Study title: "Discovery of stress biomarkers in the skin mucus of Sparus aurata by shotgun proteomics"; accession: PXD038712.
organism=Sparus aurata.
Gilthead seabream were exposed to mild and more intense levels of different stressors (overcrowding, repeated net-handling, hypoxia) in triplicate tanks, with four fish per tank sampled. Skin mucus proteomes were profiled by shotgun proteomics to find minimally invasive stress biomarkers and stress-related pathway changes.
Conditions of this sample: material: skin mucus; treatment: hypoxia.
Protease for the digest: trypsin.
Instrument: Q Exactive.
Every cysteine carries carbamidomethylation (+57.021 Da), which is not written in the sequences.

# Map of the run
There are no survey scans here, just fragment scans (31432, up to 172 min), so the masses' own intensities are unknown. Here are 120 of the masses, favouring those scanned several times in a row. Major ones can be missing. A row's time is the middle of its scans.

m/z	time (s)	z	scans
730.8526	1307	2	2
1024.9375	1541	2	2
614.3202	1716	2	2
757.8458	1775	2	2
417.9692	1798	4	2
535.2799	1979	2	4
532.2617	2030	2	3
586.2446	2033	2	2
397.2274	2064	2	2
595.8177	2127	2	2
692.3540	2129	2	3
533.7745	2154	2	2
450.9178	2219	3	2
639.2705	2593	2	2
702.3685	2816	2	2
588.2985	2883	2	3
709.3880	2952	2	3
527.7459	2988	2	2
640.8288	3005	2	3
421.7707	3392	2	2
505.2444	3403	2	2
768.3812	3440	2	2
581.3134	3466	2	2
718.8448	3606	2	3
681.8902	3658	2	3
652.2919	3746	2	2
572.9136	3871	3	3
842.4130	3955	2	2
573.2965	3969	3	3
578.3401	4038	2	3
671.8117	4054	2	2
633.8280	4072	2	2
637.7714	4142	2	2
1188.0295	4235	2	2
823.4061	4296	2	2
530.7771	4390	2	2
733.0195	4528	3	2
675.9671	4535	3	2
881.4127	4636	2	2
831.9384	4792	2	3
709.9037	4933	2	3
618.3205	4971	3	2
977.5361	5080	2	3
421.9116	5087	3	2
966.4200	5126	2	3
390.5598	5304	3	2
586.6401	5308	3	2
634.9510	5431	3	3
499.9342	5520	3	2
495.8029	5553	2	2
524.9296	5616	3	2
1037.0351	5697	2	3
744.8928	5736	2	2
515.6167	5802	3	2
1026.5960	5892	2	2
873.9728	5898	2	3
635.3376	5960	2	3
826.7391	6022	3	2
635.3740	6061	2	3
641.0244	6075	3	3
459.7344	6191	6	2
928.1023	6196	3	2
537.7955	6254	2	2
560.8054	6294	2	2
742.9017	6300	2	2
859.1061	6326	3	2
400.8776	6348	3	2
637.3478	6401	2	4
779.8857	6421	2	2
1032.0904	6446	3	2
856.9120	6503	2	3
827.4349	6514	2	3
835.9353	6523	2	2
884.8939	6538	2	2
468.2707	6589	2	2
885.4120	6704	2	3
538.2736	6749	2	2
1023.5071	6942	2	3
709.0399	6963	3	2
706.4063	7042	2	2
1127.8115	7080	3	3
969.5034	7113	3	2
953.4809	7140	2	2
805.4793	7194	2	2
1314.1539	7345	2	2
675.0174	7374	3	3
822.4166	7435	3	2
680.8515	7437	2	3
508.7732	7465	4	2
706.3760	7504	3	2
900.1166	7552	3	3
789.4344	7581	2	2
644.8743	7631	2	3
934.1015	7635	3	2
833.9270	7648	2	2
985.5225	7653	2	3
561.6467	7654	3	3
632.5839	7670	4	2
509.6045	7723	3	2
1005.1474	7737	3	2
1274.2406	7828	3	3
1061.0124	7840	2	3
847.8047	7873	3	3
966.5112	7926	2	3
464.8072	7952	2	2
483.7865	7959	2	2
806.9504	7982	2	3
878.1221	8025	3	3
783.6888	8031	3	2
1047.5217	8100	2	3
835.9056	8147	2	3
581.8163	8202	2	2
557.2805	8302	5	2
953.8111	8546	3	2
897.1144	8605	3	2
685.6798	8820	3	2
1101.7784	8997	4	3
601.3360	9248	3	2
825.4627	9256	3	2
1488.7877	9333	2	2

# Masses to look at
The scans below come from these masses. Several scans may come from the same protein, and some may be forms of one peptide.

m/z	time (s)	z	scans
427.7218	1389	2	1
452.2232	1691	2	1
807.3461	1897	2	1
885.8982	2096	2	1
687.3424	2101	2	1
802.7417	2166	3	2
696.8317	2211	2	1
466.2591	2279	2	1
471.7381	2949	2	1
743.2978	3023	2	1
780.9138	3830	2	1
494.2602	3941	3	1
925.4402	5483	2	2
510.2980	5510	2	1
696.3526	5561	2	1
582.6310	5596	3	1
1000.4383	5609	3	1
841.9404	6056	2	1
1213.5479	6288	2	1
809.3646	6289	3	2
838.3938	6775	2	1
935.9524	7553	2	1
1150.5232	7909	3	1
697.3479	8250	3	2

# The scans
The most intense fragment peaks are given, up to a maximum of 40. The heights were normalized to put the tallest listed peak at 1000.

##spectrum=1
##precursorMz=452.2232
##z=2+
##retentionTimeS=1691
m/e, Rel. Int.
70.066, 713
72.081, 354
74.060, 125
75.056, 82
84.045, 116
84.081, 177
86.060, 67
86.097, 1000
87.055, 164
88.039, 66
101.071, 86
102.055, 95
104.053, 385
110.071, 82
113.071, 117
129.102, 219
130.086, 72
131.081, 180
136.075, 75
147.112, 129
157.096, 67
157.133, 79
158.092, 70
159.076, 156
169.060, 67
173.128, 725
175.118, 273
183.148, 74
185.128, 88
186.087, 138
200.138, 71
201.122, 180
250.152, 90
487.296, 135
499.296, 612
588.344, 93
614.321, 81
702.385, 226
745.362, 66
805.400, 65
Best match: GTMDPNLR
Probability correct: 0.95
Fragment ions:
| m/z | ion |
|---|---|
| 70.066 | imm(P) |
| 74.060 | imm(T) |
| 86.097 | imm(L/I) |
| 87.055 | imm(N) |
| 88.039 | imm(D) |
| 104.053 | imm(M) |
| 131.081 | a2 |
| 158.092 | y1-NH3 |
| 159.076 | b2 |
| 175.118 | y1 |
| 250.152 | y4++ |
| 499.296 | y4 |
| 614.321 | y5 |
| 745.362 | y6 |

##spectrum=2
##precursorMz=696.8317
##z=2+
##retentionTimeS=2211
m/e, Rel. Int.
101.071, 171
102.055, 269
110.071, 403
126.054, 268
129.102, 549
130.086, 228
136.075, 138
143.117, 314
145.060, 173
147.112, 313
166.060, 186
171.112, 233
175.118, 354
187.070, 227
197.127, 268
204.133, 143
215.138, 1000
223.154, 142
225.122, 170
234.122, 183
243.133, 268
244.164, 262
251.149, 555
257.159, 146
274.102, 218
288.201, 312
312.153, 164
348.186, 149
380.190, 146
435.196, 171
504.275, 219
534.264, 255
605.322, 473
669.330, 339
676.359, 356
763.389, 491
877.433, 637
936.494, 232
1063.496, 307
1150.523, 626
Best match: ELSGENSATSELR
Probability correct: 0.99
Fragment ions:
| m/z | ion |
|---|---|
| 102.055 | a1 |
| 145.060 | SG internal |
| 175.118 | y1 |
| 187.070 | GE internal |
| 215.138 | a2 |
| 225.122 | b2-H2O |
| 243.133 | b2 |
| 274.102 | SGE internal |
| 288.201 | y2 |
| 312.153 | b3-H2O |
| 504.275 | y4 |
| 605.322 | y5 |
| 676.359 | y6 |
| 763.389 | y7 |
| 877.433 | y8 |
| 1063.496 | y10 |
| 1150.523 | y11 |

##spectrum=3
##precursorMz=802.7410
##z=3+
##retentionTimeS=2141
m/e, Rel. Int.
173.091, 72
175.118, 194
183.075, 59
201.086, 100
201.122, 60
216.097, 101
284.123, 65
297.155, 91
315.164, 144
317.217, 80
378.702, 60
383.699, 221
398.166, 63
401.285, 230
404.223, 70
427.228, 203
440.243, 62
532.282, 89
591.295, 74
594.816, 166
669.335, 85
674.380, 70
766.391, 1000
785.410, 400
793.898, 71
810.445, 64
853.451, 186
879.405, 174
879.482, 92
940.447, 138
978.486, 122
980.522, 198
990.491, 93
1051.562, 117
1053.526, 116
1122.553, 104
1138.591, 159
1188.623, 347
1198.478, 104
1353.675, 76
Best match: VTNISHSSNISQSATLPHQTQR
Probability correct: 0.99
Fragment ions:
| m/z | ion |
|---|---|
| 173.091 | AT internal |
| 175.118 | y1 |
| 201.122 | b2 |
| 216.097 | TN internal |
| 297.155 | b3-H2O |
| 315.164 | b3 |
| 383.699 | y6++ |
| 404.223 | y3 |
| 440.243 | y7++ |
| 532.282 | y4 |
| 669.335 | y5 |
| 766.391 | y6 |
| 879.482 | y7 |
| 940.447 | b9 |
| 980.522 | y8 |
| 1051.562 | y9 |
| 1053.526 | b10 |
| 1122.553 | b11-H2O |
| 1138.591 | y10 |
| 1353.675 | y12 |

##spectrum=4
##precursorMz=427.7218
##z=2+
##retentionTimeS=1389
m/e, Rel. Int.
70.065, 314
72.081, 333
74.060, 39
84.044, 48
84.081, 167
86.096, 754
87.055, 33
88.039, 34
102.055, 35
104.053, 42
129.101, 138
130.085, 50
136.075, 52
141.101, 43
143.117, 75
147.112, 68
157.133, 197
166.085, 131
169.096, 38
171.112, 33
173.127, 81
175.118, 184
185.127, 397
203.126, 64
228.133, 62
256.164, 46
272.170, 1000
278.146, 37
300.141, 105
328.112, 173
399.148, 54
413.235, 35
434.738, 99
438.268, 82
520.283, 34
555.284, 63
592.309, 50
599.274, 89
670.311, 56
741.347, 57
Best match: IAAPDDPR
Probability correct: 0.99
Fragment ions:
| m/z | ion |
|---|---|
| 70.065 | imm(P) |
| 86.096 | imm(L/I) |
| 88.039 | imm(D) |
| 141.101 | AP-CO internal |
| 157.133 | a2 |
| 169.096 | AP internal |
| 175.118 | y1 |
| 185.127 | b2 |
| 256.164 | b3 |
| 272.170 | y2 |
| 300.141 | y5++ |
| 328.112 | PDD internal |
| 399.148 | APDD internal |
| 599.274 | y5 |
| 670.311 | y6 |
| 741.347 | y7 |

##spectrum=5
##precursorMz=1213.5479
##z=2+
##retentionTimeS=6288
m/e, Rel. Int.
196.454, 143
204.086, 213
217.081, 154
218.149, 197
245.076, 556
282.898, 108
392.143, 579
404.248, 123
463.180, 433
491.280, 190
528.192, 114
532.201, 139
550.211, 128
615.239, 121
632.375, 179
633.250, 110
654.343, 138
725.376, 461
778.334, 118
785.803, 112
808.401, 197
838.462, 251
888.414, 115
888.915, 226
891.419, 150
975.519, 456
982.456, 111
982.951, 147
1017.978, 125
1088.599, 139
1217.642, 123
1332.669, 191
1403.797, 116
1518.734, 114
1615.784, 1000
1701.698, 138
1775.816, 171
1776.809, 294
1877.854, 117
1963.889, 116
Best match: DEFASTCPADDEIHIAYSSVAK
Probability correct: 0.99
Fragment ions:
| m/z | ion |
|---|---|
| 217.081 | a2 |
| 218.149 | y2 |
| 245.076 | b2 |
| 392.143 | b3 |
| 404.248 | y4 |
| 463.180 | b4 |
| 491.280 | y5 |
| 528.192 | PADDE internal |
| 532.201 | b5-H2O |
| 550.211 | b5 |
| 633.250 | b6-H2O |
| 654.343 | y6 |
| 725.376 | y7 |
| 785.803 | b14-H2O++ |
| 808.401 | y15++ |
| 838.462 | y8 |
| 888.414 | y16++ |
| 888.915 | y16++ 13C |
| 975.519 | y9 |
| 982.456 | y18++ |
| 982.951 | y18++ 13C |
| 1017.978 | y19++ |
| 1088.599 | y10 |
| 1217.642 | y11 |
| 1332.669 | y12 |
| 1518.734 | y14 |
| 1615.784 | y15 |
| 1701.698 | b15 |
| 1775.816 | y16 |
| 1776.809 | y16 13C |
| 1963.889 | y18 |

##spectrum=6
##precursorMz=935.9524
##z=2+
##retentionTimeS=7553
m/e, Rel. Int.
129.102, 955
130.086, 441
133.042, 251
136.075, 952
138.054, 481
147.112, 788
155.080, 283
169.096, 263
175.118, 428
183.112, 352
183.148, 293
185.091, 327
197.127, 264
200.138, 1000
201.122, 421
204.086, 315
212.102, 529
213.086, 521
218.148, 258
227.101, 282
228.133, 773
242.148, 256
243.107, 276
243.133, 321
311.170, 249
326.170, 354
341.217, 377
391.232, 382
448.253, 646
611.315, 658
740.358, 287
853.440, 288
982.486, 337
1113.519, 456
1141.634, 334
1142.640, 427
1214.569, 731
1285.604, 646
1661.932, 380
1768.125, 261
Best match: ETLNQATMELEYGPFK
Probability correct: 0.99
Fragment ions:
| m/z | ion |
|---|---|
| 129.102 | y1-H2O |
| 130.086 | y1-NH3 |
| 136.075 | imm(Y) |
| 147.112 | y1 |
| 155.080 | GP internal |
| 200.138 | LN-CO internal |
| 213.086 | b2-H2O |
| 228.133 | LN internal |
| 243.107 | NQ internal |
| 243.133 | EL internal |
| 326.170 | b3-H2O |
| 391.232 | y3 |
| 448.253 | y4 |
| 611.315 | y5 |
| 740.358 | y6 |
| 853.440 | y7 |
| 982.486 | y8 |
| 1113.519 | y9 |
| 1214.569 | y10 |
| 1285.604 | y11 |

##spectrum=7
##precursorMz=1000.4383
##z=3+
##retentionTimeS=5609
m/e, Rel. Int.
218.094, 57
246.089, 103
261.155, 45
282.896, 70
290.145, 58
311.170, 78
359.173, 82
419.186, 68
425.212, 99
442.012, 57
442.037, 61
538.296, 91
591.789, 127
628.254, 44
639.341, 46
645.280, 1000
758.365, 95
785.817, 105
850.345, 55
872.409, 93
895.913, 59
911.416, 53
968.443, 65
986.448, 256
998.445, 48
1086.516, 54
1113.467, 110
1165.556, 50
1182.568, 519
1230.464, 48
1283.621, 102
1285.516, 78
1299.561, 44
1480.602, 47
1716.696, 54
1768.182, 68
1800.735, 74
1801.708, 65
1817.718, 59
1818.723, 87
Best match: NMITQHWSDGDGSGTETPVNNIPEEDR
Probability correct: 0.99
Fragment ions:
| m/z | ion |
|---|---|
| 218.094 | a2 |
| 246.089 | b2 |
| 290.145 | y2 |
| 311.170 | PVN internal |
| 359.173 | b3 |
| 419.186 | y3 |
| 425.212 | PVNN internal |
| 538.296 | PVNNI internal |
| 591.789 | y10++ |
| 628.254 | y5-NH3 |
| 645.280 | y5 |
| 758.365 | y6 |
| 785.817 | b15-NH3++ |
| 872.409 | y7 |
| 911.416 | b7 |
| 968.443 | y8-H2O |
| 986.448 | y8 |
| 998.445 | b8 |
| 1113.467 | b9 |
| 1165.556 | y10-NH3 |
| 1182.568 | y10 |
| 1283.621 | y11 |
| 1285.516 | b11 |
| 1716.696 | b16 |
| 1817.718 | b17 |
| 1818.723 | b17 13C |

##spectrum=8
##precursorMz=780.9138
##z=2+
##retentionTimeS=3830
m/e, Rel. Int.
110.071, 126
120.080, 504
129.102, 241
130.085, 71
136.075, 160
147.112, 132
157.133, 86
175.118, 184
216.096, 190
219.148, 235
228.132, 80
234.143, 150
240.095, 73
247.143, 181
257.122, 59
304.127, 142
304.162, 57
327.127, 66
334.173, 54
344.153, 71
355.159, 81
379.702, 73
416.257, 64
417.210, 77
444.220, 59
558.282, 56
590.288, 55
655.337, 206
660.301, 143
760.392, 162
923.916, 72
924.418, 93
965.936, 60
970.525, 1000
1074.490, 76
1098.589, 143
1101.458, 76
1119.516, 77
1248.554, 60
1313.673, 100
Best match: VFSQQPLSQEQLR isolated at M+1
Probability correct: 0.99
Fragment ions:
| m/z | ion |
|---|---|
| 120.080 | imm(F) |
| 175.118 | y1 |
| 216.096 | SQ internal |
| 219.148 | a2 |
| 247.143 | b2 |
| 257.122 | QQ internal |
| 334.173 | b3 |
| 344.153 | SQQ internal |
| 416.257 | y3 |
| 444.220 | b4-H2O |
| 590.288 | b5 |
| 760.392 | y6 |
| 970.525 | y8 |
| 1098.589 | y9 |
| 1313.673 | y11 |

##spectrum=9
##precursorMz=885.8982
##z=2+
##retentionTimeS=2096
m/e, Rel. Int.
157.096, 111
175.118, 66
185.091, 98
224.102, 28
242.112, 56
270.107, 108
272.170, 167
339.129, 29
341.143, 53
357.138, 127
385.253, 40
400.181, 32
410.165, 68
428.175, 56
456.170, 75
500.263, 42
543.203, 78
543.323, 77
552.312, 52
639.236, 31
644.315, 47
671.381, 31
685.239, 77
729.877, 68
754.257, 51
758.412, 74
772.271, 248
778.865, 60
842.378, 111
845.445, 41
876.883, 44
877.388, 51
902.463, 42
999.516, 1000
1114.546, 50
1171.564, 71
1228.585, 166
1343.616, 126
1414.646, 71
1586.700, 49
Best match: SPGDADGGDPGSSQGTLPR
Probability correct: 0.99
Fragment ions:
| m/z | ion |
|---|---|
| 157.096 | a2 |
| 175.118 | y1 |
| 185.091 | b2 |
| 224.102 | b3-H2O |
| 242.112 | b3 |
| 270.107 | PGD internal |
| 272.170 | y2 |
| 339.129 | b4-H2O |
| 341.143 | PGDA internal |
| 357.138 | b4 |
| 385.253 | y3 |
| 400.181 | a5 |
| 410.165 | b5-H2O |
| 428.175 | b5 |
| 456.170 | PGDAD internal |
| 500.263 | y10++ |
| 543.203 | b6 |
| 543.323 | y5 |
| 639.236 | b8-H2O |
| 671.381 | y6 |
| 754.257 | b9-H2O |
| 758.412 | y7 |
| 772.271 | b9 |
| 842.378 | y18++ |
| 845.445 | y8 |
| 876.883 | parent-H2O++ |
| 877.388 | parent-NH3++ |
| 902.463 | y9 |
| 999.516 | y10 |
| 1114.546 | y11 |
| 1171.564 | y12 |
| 1228.585 | y13 |
| 1343.616 | y14 |
| 1414.646 | y15 |
| 1586.700 | y17 |

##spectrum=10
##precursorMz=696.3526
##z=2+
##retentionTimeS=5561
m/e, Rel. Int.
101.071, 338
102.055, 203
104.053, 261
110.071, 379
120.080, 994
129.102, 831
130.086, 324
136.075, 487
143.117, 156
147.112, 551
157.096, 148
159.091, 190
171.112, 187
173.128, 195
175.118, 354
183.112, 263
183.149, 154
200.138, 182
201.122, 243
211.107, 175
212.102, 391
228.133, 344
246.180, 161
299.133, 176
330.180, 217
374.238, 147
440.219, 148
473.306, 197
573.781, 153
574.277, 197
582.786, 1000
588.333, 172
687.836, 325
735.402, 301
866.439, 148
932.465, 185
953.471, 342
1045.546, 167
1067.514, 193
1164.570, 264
Best match: INPNSMFDVQVK
Probability correct: 0.99
Fragment ions:
| m/z | ion |
|---|---|
| 101.071 | imm(Q) |
| 104.053 | imm(M) |
| 120.080 | imm(F) |
| 129.102 | y1-H2O |
| 130.086 | y1-NH3 |
| 147.112 | y1 |
| 200.138 | a2 |
| 211.107 | b2-NH3 |
| 212.102 | NP internal |
| 228.133 | b2 |
| 246.180 | y2 |
| 299.133 | PNS internal |
| 374.238 | y3 |
| 473.306 | y4 |
| 573.781 | y10-H2O++ |
| 574.277 | y10-NH3++ |
| 582.786 | y10++ |
| 588.333 | y5 |
| 687.836 | parent-NH3++ |
| 735.402 | y6 |
| 866.439 | y7 |
| 953.471 | y8 |
| 1067.514 | y9 |
| 1164.570 | y10 |

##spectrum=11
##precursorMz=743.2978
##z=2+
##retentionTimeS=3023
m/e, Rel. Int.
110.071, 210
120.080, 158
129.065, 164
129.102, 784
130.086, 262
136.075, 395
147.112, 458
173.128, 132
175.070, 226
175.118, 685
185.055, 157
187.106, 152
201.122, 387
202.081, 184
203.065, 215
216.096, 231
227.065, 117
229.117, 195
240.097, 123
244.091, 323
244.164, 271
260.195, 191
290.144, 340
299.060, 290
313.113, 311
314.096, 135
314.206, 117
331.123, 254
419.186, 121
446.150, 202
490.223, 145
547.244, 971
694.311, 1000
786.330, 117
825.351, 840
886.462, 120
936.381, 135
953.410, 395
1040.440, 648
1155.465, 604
Best match: DSQDSQMFGAEDR
Probability correct: 0.99
Fragment ions:
| m/z | ion |
|---|---|
| 120.080 | imm(F) |
| 129.065 | GA internal |
| 175.070 | a2 |
| 175.118 | y1 |
| 185.055 | b2-H2O |
| 203.065 | b2 |
| 216.096 | SQ internal |
| 244.091 | QD internal |
| 290.144 | y2 |
| 313.113 | b3-H2O |
| 314.096 | b3-NH3 |
| 331.123 | b3 |
| 419.186 | y3 |
| 446.150 | b4 |
| 490.223 | y4 |
| 547.244 | y5 |
| 694.311 | y6 |
| 825.351 | y7 |
| 936.381 | y8-NH3 |
| 953.410 | y8 |
| 1040.440 | y9 |
| 1155.465 | y10 |

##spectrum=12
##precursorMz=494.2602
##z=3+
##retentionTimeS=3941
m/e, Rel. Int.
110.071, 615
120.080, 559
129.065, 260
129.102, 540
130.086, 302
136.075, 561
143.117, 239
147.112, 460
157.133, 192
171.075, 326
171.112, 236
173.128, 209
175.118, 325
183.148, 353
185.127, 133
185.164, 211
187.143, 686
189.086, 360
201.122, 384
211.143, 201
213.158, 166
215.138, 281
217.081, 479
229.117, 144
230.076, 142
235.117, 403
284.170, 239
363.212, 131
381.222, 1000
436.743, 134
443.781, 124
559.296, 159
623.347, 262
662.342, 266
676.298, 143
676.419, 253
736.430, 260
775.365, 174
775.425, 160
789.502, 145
Best match: TDLADTQIEIPHK
Probability correct: 0.99
Fragment ions:
| m/z | ion |
|---|---|
| 110.071 | imm(H) |
| 129.102 | y1-H2O |
| 130.086 | y1-NH3 |
| 147.112 | y1 |
| 189.086 | a2 |
| 217.081 | b2 |
| 284.170 | y2 |
| 363.212 | y3-H2O |
| 381.222 | y3 |
| 623.347 | y5 |
| 736.430 | y6 |

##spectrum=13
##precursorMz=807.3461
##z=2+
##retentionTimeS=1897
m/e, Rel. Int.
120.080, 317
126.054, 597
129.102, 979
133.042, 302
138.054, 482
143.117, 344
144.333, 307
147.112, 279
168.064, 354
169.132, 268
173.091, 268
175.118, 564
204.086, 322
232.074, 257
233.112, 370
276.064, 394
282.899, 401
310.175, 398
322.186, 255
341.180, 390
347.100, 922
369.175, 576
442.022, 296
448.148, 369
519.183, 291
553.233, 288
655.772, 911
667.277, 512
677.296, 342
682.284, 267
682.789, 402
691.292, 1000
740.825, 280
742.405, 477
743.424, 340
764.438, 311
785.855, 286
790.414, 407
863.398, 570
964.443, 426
Best match: GDKHDNPVTACDAVD
Probability correct: 0.99
Fragment ions:
| m/z | ion |
|---|---|
| 133.042 | imm(C(cam)) |
| 233.112 | y2 |
| 347.100 | ACD internal |
| 448.148 | TACD internal |
| 553.233 | b5 |
| 655.772 | b12++ |
| 667.277 | b6 |
| 682.284 | b13-H2O++ |
| 682.789 | b13-H2O++ 13C |
| 691.292 | b13++ |
| 740.825 | b14++ |
| 863.398 | b8 |
| 964.443 | b9 |

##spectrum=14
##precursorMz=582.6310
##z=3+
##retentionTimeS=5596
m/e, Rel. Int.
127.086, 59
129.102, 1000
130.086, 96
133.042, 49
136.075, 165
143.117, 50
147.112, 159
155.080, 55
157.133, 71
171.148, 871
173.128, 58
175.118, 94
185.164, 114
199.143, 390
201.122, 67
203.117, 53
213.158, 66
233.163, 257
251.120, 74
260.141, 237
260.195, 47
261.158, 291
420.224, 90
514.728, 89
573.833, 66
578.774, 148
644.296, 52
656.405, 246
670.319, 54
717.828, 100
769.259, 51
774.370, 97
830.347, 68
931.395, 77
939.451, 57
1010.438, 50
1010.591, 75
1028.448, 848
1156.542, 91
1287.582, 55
Best match: VVLFMKPTCSYCIK
Probability correct: 0.99
Fragment ions:
| m/z | ion |
|---|---|
| 129.102 | y1-H2O |
| 130.086 | y1-NH3 |
| 133.042 | imm(C(cam)) |
| 136.075 | imm(Y) |
| 147.112 | y1 |
| 171.148 | a2 |
| 185.164 | VL-CO internal |
| 199.143 | b2 |
| 213.158 | VL internal |
| 233.163 | LF-CO internal |
| 260.141 | MK internal |
| 260.195 | y2 |
| 261.158 | LF internal |
| 420.224 | y3 |
| 514.728 | y8++ |
| 578.774 | y9++ |
| 644.296 | y10++ |
| 670.319 | y5 |
| 717.828 | y11++ |
| 769.259 | PTCSYC internal |
| 774.370 | y12++ |
| 830.347 | y6 |
| 931.395 | y7 |
| 1010.438 | y8-H2O |
| 1028.448 | y8 |
| 1156.542 | y9 |
| 1287.582 | y10 |

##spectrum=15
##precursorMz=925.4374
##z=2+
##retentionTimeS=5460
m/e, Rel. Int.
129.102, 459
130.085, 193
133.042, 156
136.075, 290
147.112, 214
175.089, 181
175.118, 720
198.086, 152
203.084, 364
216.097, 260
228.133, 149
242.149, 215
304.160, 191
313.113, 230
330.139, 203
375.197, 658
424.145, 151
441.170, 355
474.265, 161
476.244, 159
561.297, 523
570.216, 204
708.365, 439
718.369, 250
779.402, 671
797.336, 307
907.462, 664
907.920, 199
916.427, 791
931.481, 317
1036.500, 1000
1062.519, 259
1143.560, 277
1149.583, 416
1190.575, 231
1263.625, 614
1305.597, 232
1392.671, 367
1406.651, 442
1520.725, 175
Best match: QSNQENLEQAFSVAER
Probability correct: 0.99
Fragment ions:
| m/z | ion |
|---|---|
| 175.118 | y1 |
| 198.086 | b2-H2O |
| 216.097 | b2 |
| 228.133 | NL internal |
| 304.160 | y2 |
| 313.113 | b3-NH3 |
| 330.139 | b3 |
| 375.197 | y3 |
| 441.170 | b4-NH3 |
| 474.265 | y4 |
| 561.297 | y5 |
| 570.216 | b5-NH3 |
| 708.365 | y6 |
| 779.402 | y7 |
| 797.336 | b7-NH3 |
| 907.462 | y8 |
| 916.427 | parent-H2O++ |
| 1036.500 | y9 |
| 1149.583 | y10 |
| 1263.625 | y11 |
| 1392.671 | y12 |
| 1520.725 | y13 |

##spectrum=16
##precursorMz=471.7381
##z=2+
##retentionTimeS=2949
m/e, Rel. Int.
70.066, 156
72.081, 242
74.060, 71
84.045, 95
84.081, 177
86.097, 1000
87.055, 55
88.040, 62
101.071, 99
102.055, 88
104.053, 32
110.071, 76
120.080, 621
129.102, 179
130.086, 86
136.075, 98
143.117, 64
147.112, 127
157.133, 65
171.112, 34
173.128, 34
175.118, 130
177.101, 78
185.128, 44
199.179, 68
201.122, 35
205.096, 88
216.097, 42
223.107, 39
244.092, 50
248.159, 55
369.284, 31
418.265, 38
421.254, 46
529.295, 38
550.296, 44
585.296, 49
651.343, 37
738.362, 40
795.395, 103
Best match: FGSTEFVR
Probability correct: 0.99
Fragment ions:
| m/z | ion |
|---|---|
| 72.081 | imm(V) |
| 74.060 | imm(T) |
| 84.045 | imm(E-H2O) |
| 102.055 | imm(E) |
| 120.080 | imm(F) |
| 175.118 | y1 |
| 177.101 | a2 |
| 205.096 | b2 |
| 421.254 | y3 |
| 550.296 | y4 |
| 651.343 | y5 |
| 795.395 | y7 |

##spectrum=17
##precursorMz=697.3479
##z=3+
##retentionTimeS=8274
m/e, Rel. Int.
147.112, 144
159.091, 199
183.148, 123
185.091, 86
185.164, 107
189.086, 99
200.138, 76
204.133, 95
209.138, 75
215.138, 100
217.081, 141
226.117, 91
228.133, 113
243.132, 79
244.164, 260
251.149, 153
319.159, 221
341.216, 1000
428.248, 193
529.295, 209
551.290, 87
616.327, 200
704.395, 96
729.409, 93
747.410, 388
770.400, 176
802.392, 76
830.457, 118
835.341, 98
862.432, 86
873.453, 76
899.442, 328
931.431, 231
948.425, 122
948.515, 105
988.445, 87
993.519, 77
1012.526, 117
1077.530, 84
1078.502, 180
Best match: TDTNKIEEFLEDNLSPPK
Probability correct: 0.99
Fragment ions:
| m/z | ion |
|---|---|
| 147.112 | y1 |
| 185.091 | SP internal |
| 189.086 | a2 |
| 200.138 | NL-CO internal |
| 215.138 | IE-CO internal |
| 217.081 | b2 |
| 228.133 | NL internal |
| 243.132 | IE internal |
| 244.164 | y2 |
| 341.216 | y3 |
| 428.248 | y4 |
| 770.400 | y7 |
| 802.392 | b7 |
| 899.442 | y8 |
| 931.431 | b8 |
| 1012.526 | y9 |
| 1078.502 | b9 |

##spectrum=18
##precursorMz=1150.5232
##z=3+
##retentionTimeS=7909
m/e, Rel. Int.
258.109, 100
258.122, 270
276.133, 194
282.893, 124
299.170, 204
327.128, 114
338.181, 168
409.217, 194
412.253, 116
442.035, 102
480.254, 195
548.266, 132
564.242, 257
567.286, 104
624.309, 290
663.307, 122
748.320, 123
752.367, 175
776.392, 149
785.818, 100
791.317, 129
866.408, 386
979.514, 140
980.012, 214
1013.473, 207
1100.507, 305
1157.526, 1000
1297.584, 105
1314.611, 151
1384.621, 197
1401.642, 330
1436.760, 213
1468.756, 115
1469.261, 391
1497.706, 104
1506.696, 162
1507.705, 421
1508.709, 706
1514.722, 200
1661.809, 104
Best match: FQETNQSLTEMDNSYFLSR[Deamidated]GSFNQGSAAYR
Probability correct: 0.90
Fragment ions:
| m/z | ion |
|---|---|
| 258.109 | QE internal |
| 258.122 | b2-H2O |
| 276.133 | b2 |
| 338.181 | y2 |
| 409.217 | y3 |
| 480.254 | y4 |
| 567.286 | y5 |
| 624.309 | y6 |
| 748.320 | b6 |
| 752.367 | y7 |
| 866.408 | y8 |
| 1013.473 | y9 |
| 1100.507 | y10 |
| 1157.526 | y11 |
| 1297.584 | y12-NH3 |
| 1314.611 | y12 |
| 1384.621 | y13-NH3 |
| 1401.642 | y13 |
| 1497.706 | y14-NH3 |
| 1514.722 | y14 |
| 1661.809 | y15 |

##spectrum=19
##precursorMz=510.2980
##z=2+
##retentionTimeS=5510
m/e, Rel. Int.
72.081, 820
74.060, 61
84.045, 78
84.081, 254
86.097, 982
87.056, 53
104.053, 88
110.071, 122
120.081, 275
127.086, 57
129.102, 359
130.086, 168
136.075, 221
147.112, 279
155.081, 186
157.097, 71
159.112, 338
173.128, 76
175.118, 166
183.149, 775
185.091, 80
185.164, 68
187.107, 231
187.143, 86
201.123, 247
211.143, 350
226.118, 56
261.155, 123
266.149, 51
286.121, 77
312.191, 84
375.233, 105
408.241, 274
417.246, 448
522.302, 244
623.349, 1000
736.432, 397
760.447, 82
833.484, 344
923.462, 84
Best match: VSALYKNPK
Probability correct: 0.70
Fragment ions:
| m/z | ion |
|---|---|
| 72.081 | imm(V) |
| 84.081 | imm(K-NH3) |
| 86.097 | imm(L/I) |
| 87.056 | imm(N) |
| 129.102 | y1-H2O |
| 130.086 | y1-NH3 |
| 136.075 | imm(Y) |
| 147.112 | y1 |
| 159.112 | a2 |
| 187.107 | b2 |
| 417.246 | y7++ |
| 833.484 | y7 |

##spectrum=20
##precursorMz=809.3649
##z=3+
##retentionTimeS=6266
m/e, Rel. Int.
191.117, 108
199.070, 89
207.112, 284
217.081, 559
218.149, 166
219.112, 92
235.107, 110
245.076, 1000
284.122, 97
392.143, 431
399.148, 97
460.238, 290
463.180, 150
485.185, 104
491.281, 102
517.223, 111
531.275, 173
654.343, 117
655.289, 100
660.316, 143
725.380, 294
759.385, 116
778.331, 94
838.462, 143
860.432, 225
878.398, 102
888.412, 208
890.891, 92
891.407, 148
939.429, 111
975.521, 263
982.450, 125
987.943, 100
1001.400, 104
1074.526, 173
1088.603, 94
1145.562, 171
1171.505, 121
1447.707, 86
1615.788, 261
The same neutral mass as scan 5, at another charge and at about the same time. The peaks in common include scan 5's y6, y7, y8, y9, y10, y15, y16++ and y18++.
Best match: DEFASTCPADDEIHIAYSSVAK
Probability correct: 0.99
Fragment ions:
| m/z | ion |
|---|---|
| 191.117 | FA-CO internal |
| 207.112 | AY-CO internal |
| 217.081 | a2 |
| 218.149 | y2 |
| 219.112 | FA internal |
| 235.107 | AY internal |
| 245.076 | b2 |
| 284.122 | PAD internal |
| 392.143 | b3 |
| 399.148 | PADD internal |
| 463.180 | b4 |
| 491.281 | y5 |
| 654.343 | y6 |
| 725.380 | y7 |
| 838.462 | y8 |
| 888.412 | y16++ |
| 975.521 | y9 |
| 982.450 | y18++ |
| 1088.603 | y10 |
| 1447.707 | y13 |
| 1615.788 | y15 |

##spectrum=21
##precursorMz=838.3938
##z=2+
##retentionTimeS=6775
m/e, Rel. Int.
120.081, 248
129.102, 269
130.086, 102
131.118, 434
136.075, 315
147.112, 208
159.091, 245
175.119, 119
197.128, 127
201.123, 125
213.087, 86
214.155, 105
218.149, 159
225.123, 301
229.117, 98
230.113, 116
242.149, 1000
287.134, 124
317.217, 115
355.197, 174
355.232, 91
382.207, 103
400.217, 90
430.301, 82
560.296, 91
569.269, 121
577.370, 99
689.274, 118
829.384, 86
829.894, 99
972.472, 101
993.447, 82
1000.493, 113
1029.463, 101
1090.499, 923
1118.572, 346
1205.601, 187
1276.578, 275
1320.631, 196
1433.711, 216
Best match: QTGIWPSEMSPVGMR
Probability correct: 0.90
Fragment ions:
| m/z | ion |
|---|---|
| 159.091 | imm(W) |
| 175.119 | y1 |
| 213.087 | b2-NH3 |
| 230.113 | b2 |
| 287.134 | b3 |
| 382.207 | b4-H2O |
| 400.217 | b4 |
| 569.269 | b5-NH3 |
| 993.447 | y9 |
| 1090.499 | y10 |
| 1276.578 | y11 |

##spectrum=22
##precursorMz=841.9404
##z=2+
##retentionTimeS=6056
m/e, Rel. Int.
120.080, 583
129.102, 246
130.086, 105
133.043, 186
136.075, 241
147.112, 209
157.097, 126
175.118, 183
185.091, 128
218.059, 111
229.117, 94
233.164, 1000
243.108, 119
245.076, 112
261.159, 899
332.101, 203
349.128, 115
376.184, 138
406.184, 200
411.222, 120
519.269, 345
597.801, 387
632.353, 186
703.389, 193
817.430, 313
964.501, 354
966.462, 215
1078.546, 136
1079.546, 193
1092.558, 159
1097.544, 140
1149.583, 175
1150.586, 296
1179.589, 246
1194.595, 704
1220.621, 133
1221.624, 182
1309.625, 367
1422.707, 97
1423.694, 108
Best match: LFIDPSTQEQLTYK
Probability correct: 0.90
Fragment ions:
| m/z | ion |
|---|---|
| 120.080 | imm(F) |
| 129.102 | y1-H2O |
| 130.086 | y1-NH3 |
| 136.075 | imm(Y) |
| 147.112 | y1 |
| 185.091 | PS internal |
| 229.117 | ID internal |
| 233.164 | a2 |
| 261.159 | b2 |
| 376.184 | FID internal |
| 411.222 | y3 |
| 597.801 | y10++ |
| 1097.544 | y9 |
| 1194.595 | y10 |
| 1309.625 | y11 |
| 1422.707 | y12 |
Another precursor seems to contribute: VGTDESQFNAILCAR [z=2] - b2 157.097, y1 175.118, y3 406.184, y4 519.269, y5 632.353, y6 703.389, y7 817.430, y8 964.501, y9 1092.558, y10 1179.589

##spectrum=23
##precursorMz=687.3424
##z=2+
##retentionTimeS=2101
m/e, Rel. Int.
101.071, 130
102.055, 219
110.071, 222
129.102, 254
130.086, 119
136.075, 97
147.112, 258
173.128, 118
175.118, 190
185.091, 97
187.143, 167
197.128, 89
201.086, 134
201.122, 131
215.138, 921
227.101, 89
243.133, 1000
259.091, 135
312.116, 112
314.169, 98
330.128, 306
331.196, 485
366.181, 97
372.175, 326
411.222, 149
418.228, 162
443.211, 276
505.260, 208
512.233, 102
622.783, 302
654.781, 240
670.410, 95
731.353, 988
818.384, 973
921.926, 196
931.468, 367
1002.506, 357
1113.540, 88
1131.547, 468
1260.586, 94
Best match: IEEALSPESSPSK
Probability correct: 0.99
Fragment ions:
| m/z | ion |
|---|---|
| 102.055 | imm(E) |
| 129.102 | y1-H2O |
| 130.086 | y1-NH3 |
| 147.112 | y1 |
| 173.128 | LS-CO internal |
| 185.091 | SP internal |
| 201.086 | EA internal |
| 201.122 | LS internal |
| 215.138 | a2 |
| 227.101 | PE internal |
| 243.133 | b2 |
| 259.091 | EE internal |
| 312.116 | EEA-H2O internal |
| 314.169 | y3-NH3 |
| 330.128 | EEA internal |
| 331.196 | y3 |
| 366.181 | y7++ |
| 372.175 | b3 |
| 418.228 | y4 |
| 443.211 | b4 |
| 505.260 | y5 |
| 731.353 | y7 |
| 818.384 | y8 |
| 931.468 | y9 |
| 1002.506 | y10 |
| 1113.540 | y11-H2O |
| 1131.547 | y11 |
| 1260.586 | y12 |

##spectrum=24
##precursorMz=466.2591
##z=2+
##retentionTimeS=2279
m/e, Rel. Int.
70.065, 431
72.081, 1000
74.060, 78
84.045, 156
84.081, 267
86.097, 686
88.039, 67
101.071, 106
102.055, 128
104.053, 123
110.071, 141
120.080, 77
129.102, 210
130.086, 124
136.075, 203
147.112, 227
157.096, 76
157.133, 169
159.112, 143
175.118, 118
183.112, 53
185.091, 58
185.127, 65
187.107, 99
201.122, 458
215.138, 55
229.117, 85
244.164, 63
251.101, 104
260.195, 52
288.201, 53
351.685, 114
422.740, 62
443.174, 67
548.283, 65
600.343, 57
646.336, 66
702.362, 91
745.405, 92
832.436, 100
Best match: VSVQELEK
Probability correct: 0.95
Fragment ions:
| m/z | ion |
|---|---|
| 72.081 | imm(V) |
| 84.045 | imm(E-H2O) |
| 84.081 | imm(K-NH3) |
| 86.097 | imm(L/I) |
| 101.071 | imm(Q) |
| 102.055 | imm(E) |
| 129.102 | y1-H2O |
| 130.086 | y1-NH3 |
| 147.112 | y1 |
| 159.112 | a2 |
| 187.107 | b2 |
| 646.336 | y5 |
| 745.405 | y6 |
| 832.436 | y7 |

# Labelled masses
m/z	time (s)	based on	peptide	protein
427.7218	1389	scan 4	IAAPDDPR	PYGM
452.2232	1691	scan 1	GTMDPNLR	IPO7
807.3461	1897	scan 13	GDKHDNPVTACDAVD	CASP6
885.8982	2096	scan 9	SPGDADGGDPGSSQGTLPR	Uncharacterized LOC115591284 (A0A671UTC1)
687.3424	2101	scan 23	IEEALSPESSPSK	ADD3
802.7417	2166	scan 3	VTNISHSSNISQSATLPHQTQR	Uncharacterized LOC115591284 (A0A671UTC1)
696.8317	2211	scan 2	ELSGENSATSELR	si:dkey-250d21.1
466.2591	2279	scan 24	VSVQELEK	pleca
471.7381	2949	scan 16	FGSTEFVR	PYGM
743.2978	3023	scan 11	DSQDSQMFGAEDR	pleca
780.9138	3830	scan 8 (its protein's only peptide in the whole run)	VFSQQPLSQEQLR isolated at M+1	PCYOX1 (rests on one peptide)
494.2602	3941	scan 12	TDLADTQIEIPHK	pleca
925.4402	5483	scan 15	QSNQENLEQAFSVAER	pleca
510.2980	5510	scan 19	VSALYKNPK (uncertain)	PYGM, if the peptide is right
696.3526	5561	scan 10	INPNSMFDVQVK	PYGM
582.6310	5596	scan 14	VVLFMKPTCSYCIK	GLRX
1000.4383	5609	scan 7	NMITQHWSDGDGSGTETPVNNIPEEDR	IPO7
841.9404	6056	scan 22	LFIDPSTQEQLTYK	pleca
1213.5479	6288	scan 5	DEFASTCPADDEIHIAYSSVAK	CLIC1
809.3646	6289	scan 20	DEFASTCPADDEIHIAYSSVAK	CLIC1
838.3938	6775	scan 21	QTGIWPSEMSPVGMR	Uncharacterized LOC115591284 (A0A671UTC1)
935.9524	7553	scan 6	ETLNQATMELEYGPFK	pleca
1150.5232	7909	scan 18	FQETNQSLTEMDNSYFLSR[Deamidated]GSFNQGSAAYR	Uncharacterized LOC115591284 (A0A671UTC1)
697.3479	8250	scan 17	TDTNKIEEFLEDNLSPPK	CLIC1

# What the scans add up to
- Scans 1 and 7: 2 peptides of Importin 7 (IPO7, A0A671WA35). These scans cover residues 12-19 and 62-88 of its 1051 residues.
- Scans 3, 9, 18 and 21: 4 peptides of Uncharacterized LOC115591284 (LOC115591284, A0A671UTC1). These scans cover residues 847-876, 1034-1055, 1304-1322 and 1408-1422 of its 2029 residues.
- Scans 4, 10 and 16: 3 peptides of Alpha-1,4 glucan phosphorylase (PYGM, A0A671VBM5). These scans cover residues 317-324, 558-569 and 835-842 of its 842 residues. Scan 19 may belong here too.
- Scans 5, 17 and 20: 2 peptides of Chloride intracellular channel protein (CLIC1, A0A671WYM6). These scans cover residues 76-93 and 218-239 of its 244 residues.
- Scans 6, 11, 12, 15, 22 and 24: 6 peptides of Plectin (pleca, A0A671YRC3). These scans cover residues 387-402, 1129-1141, 2880-2887, 3054-3067, 3433-3448 and 3766-3778 of its 4731 residues.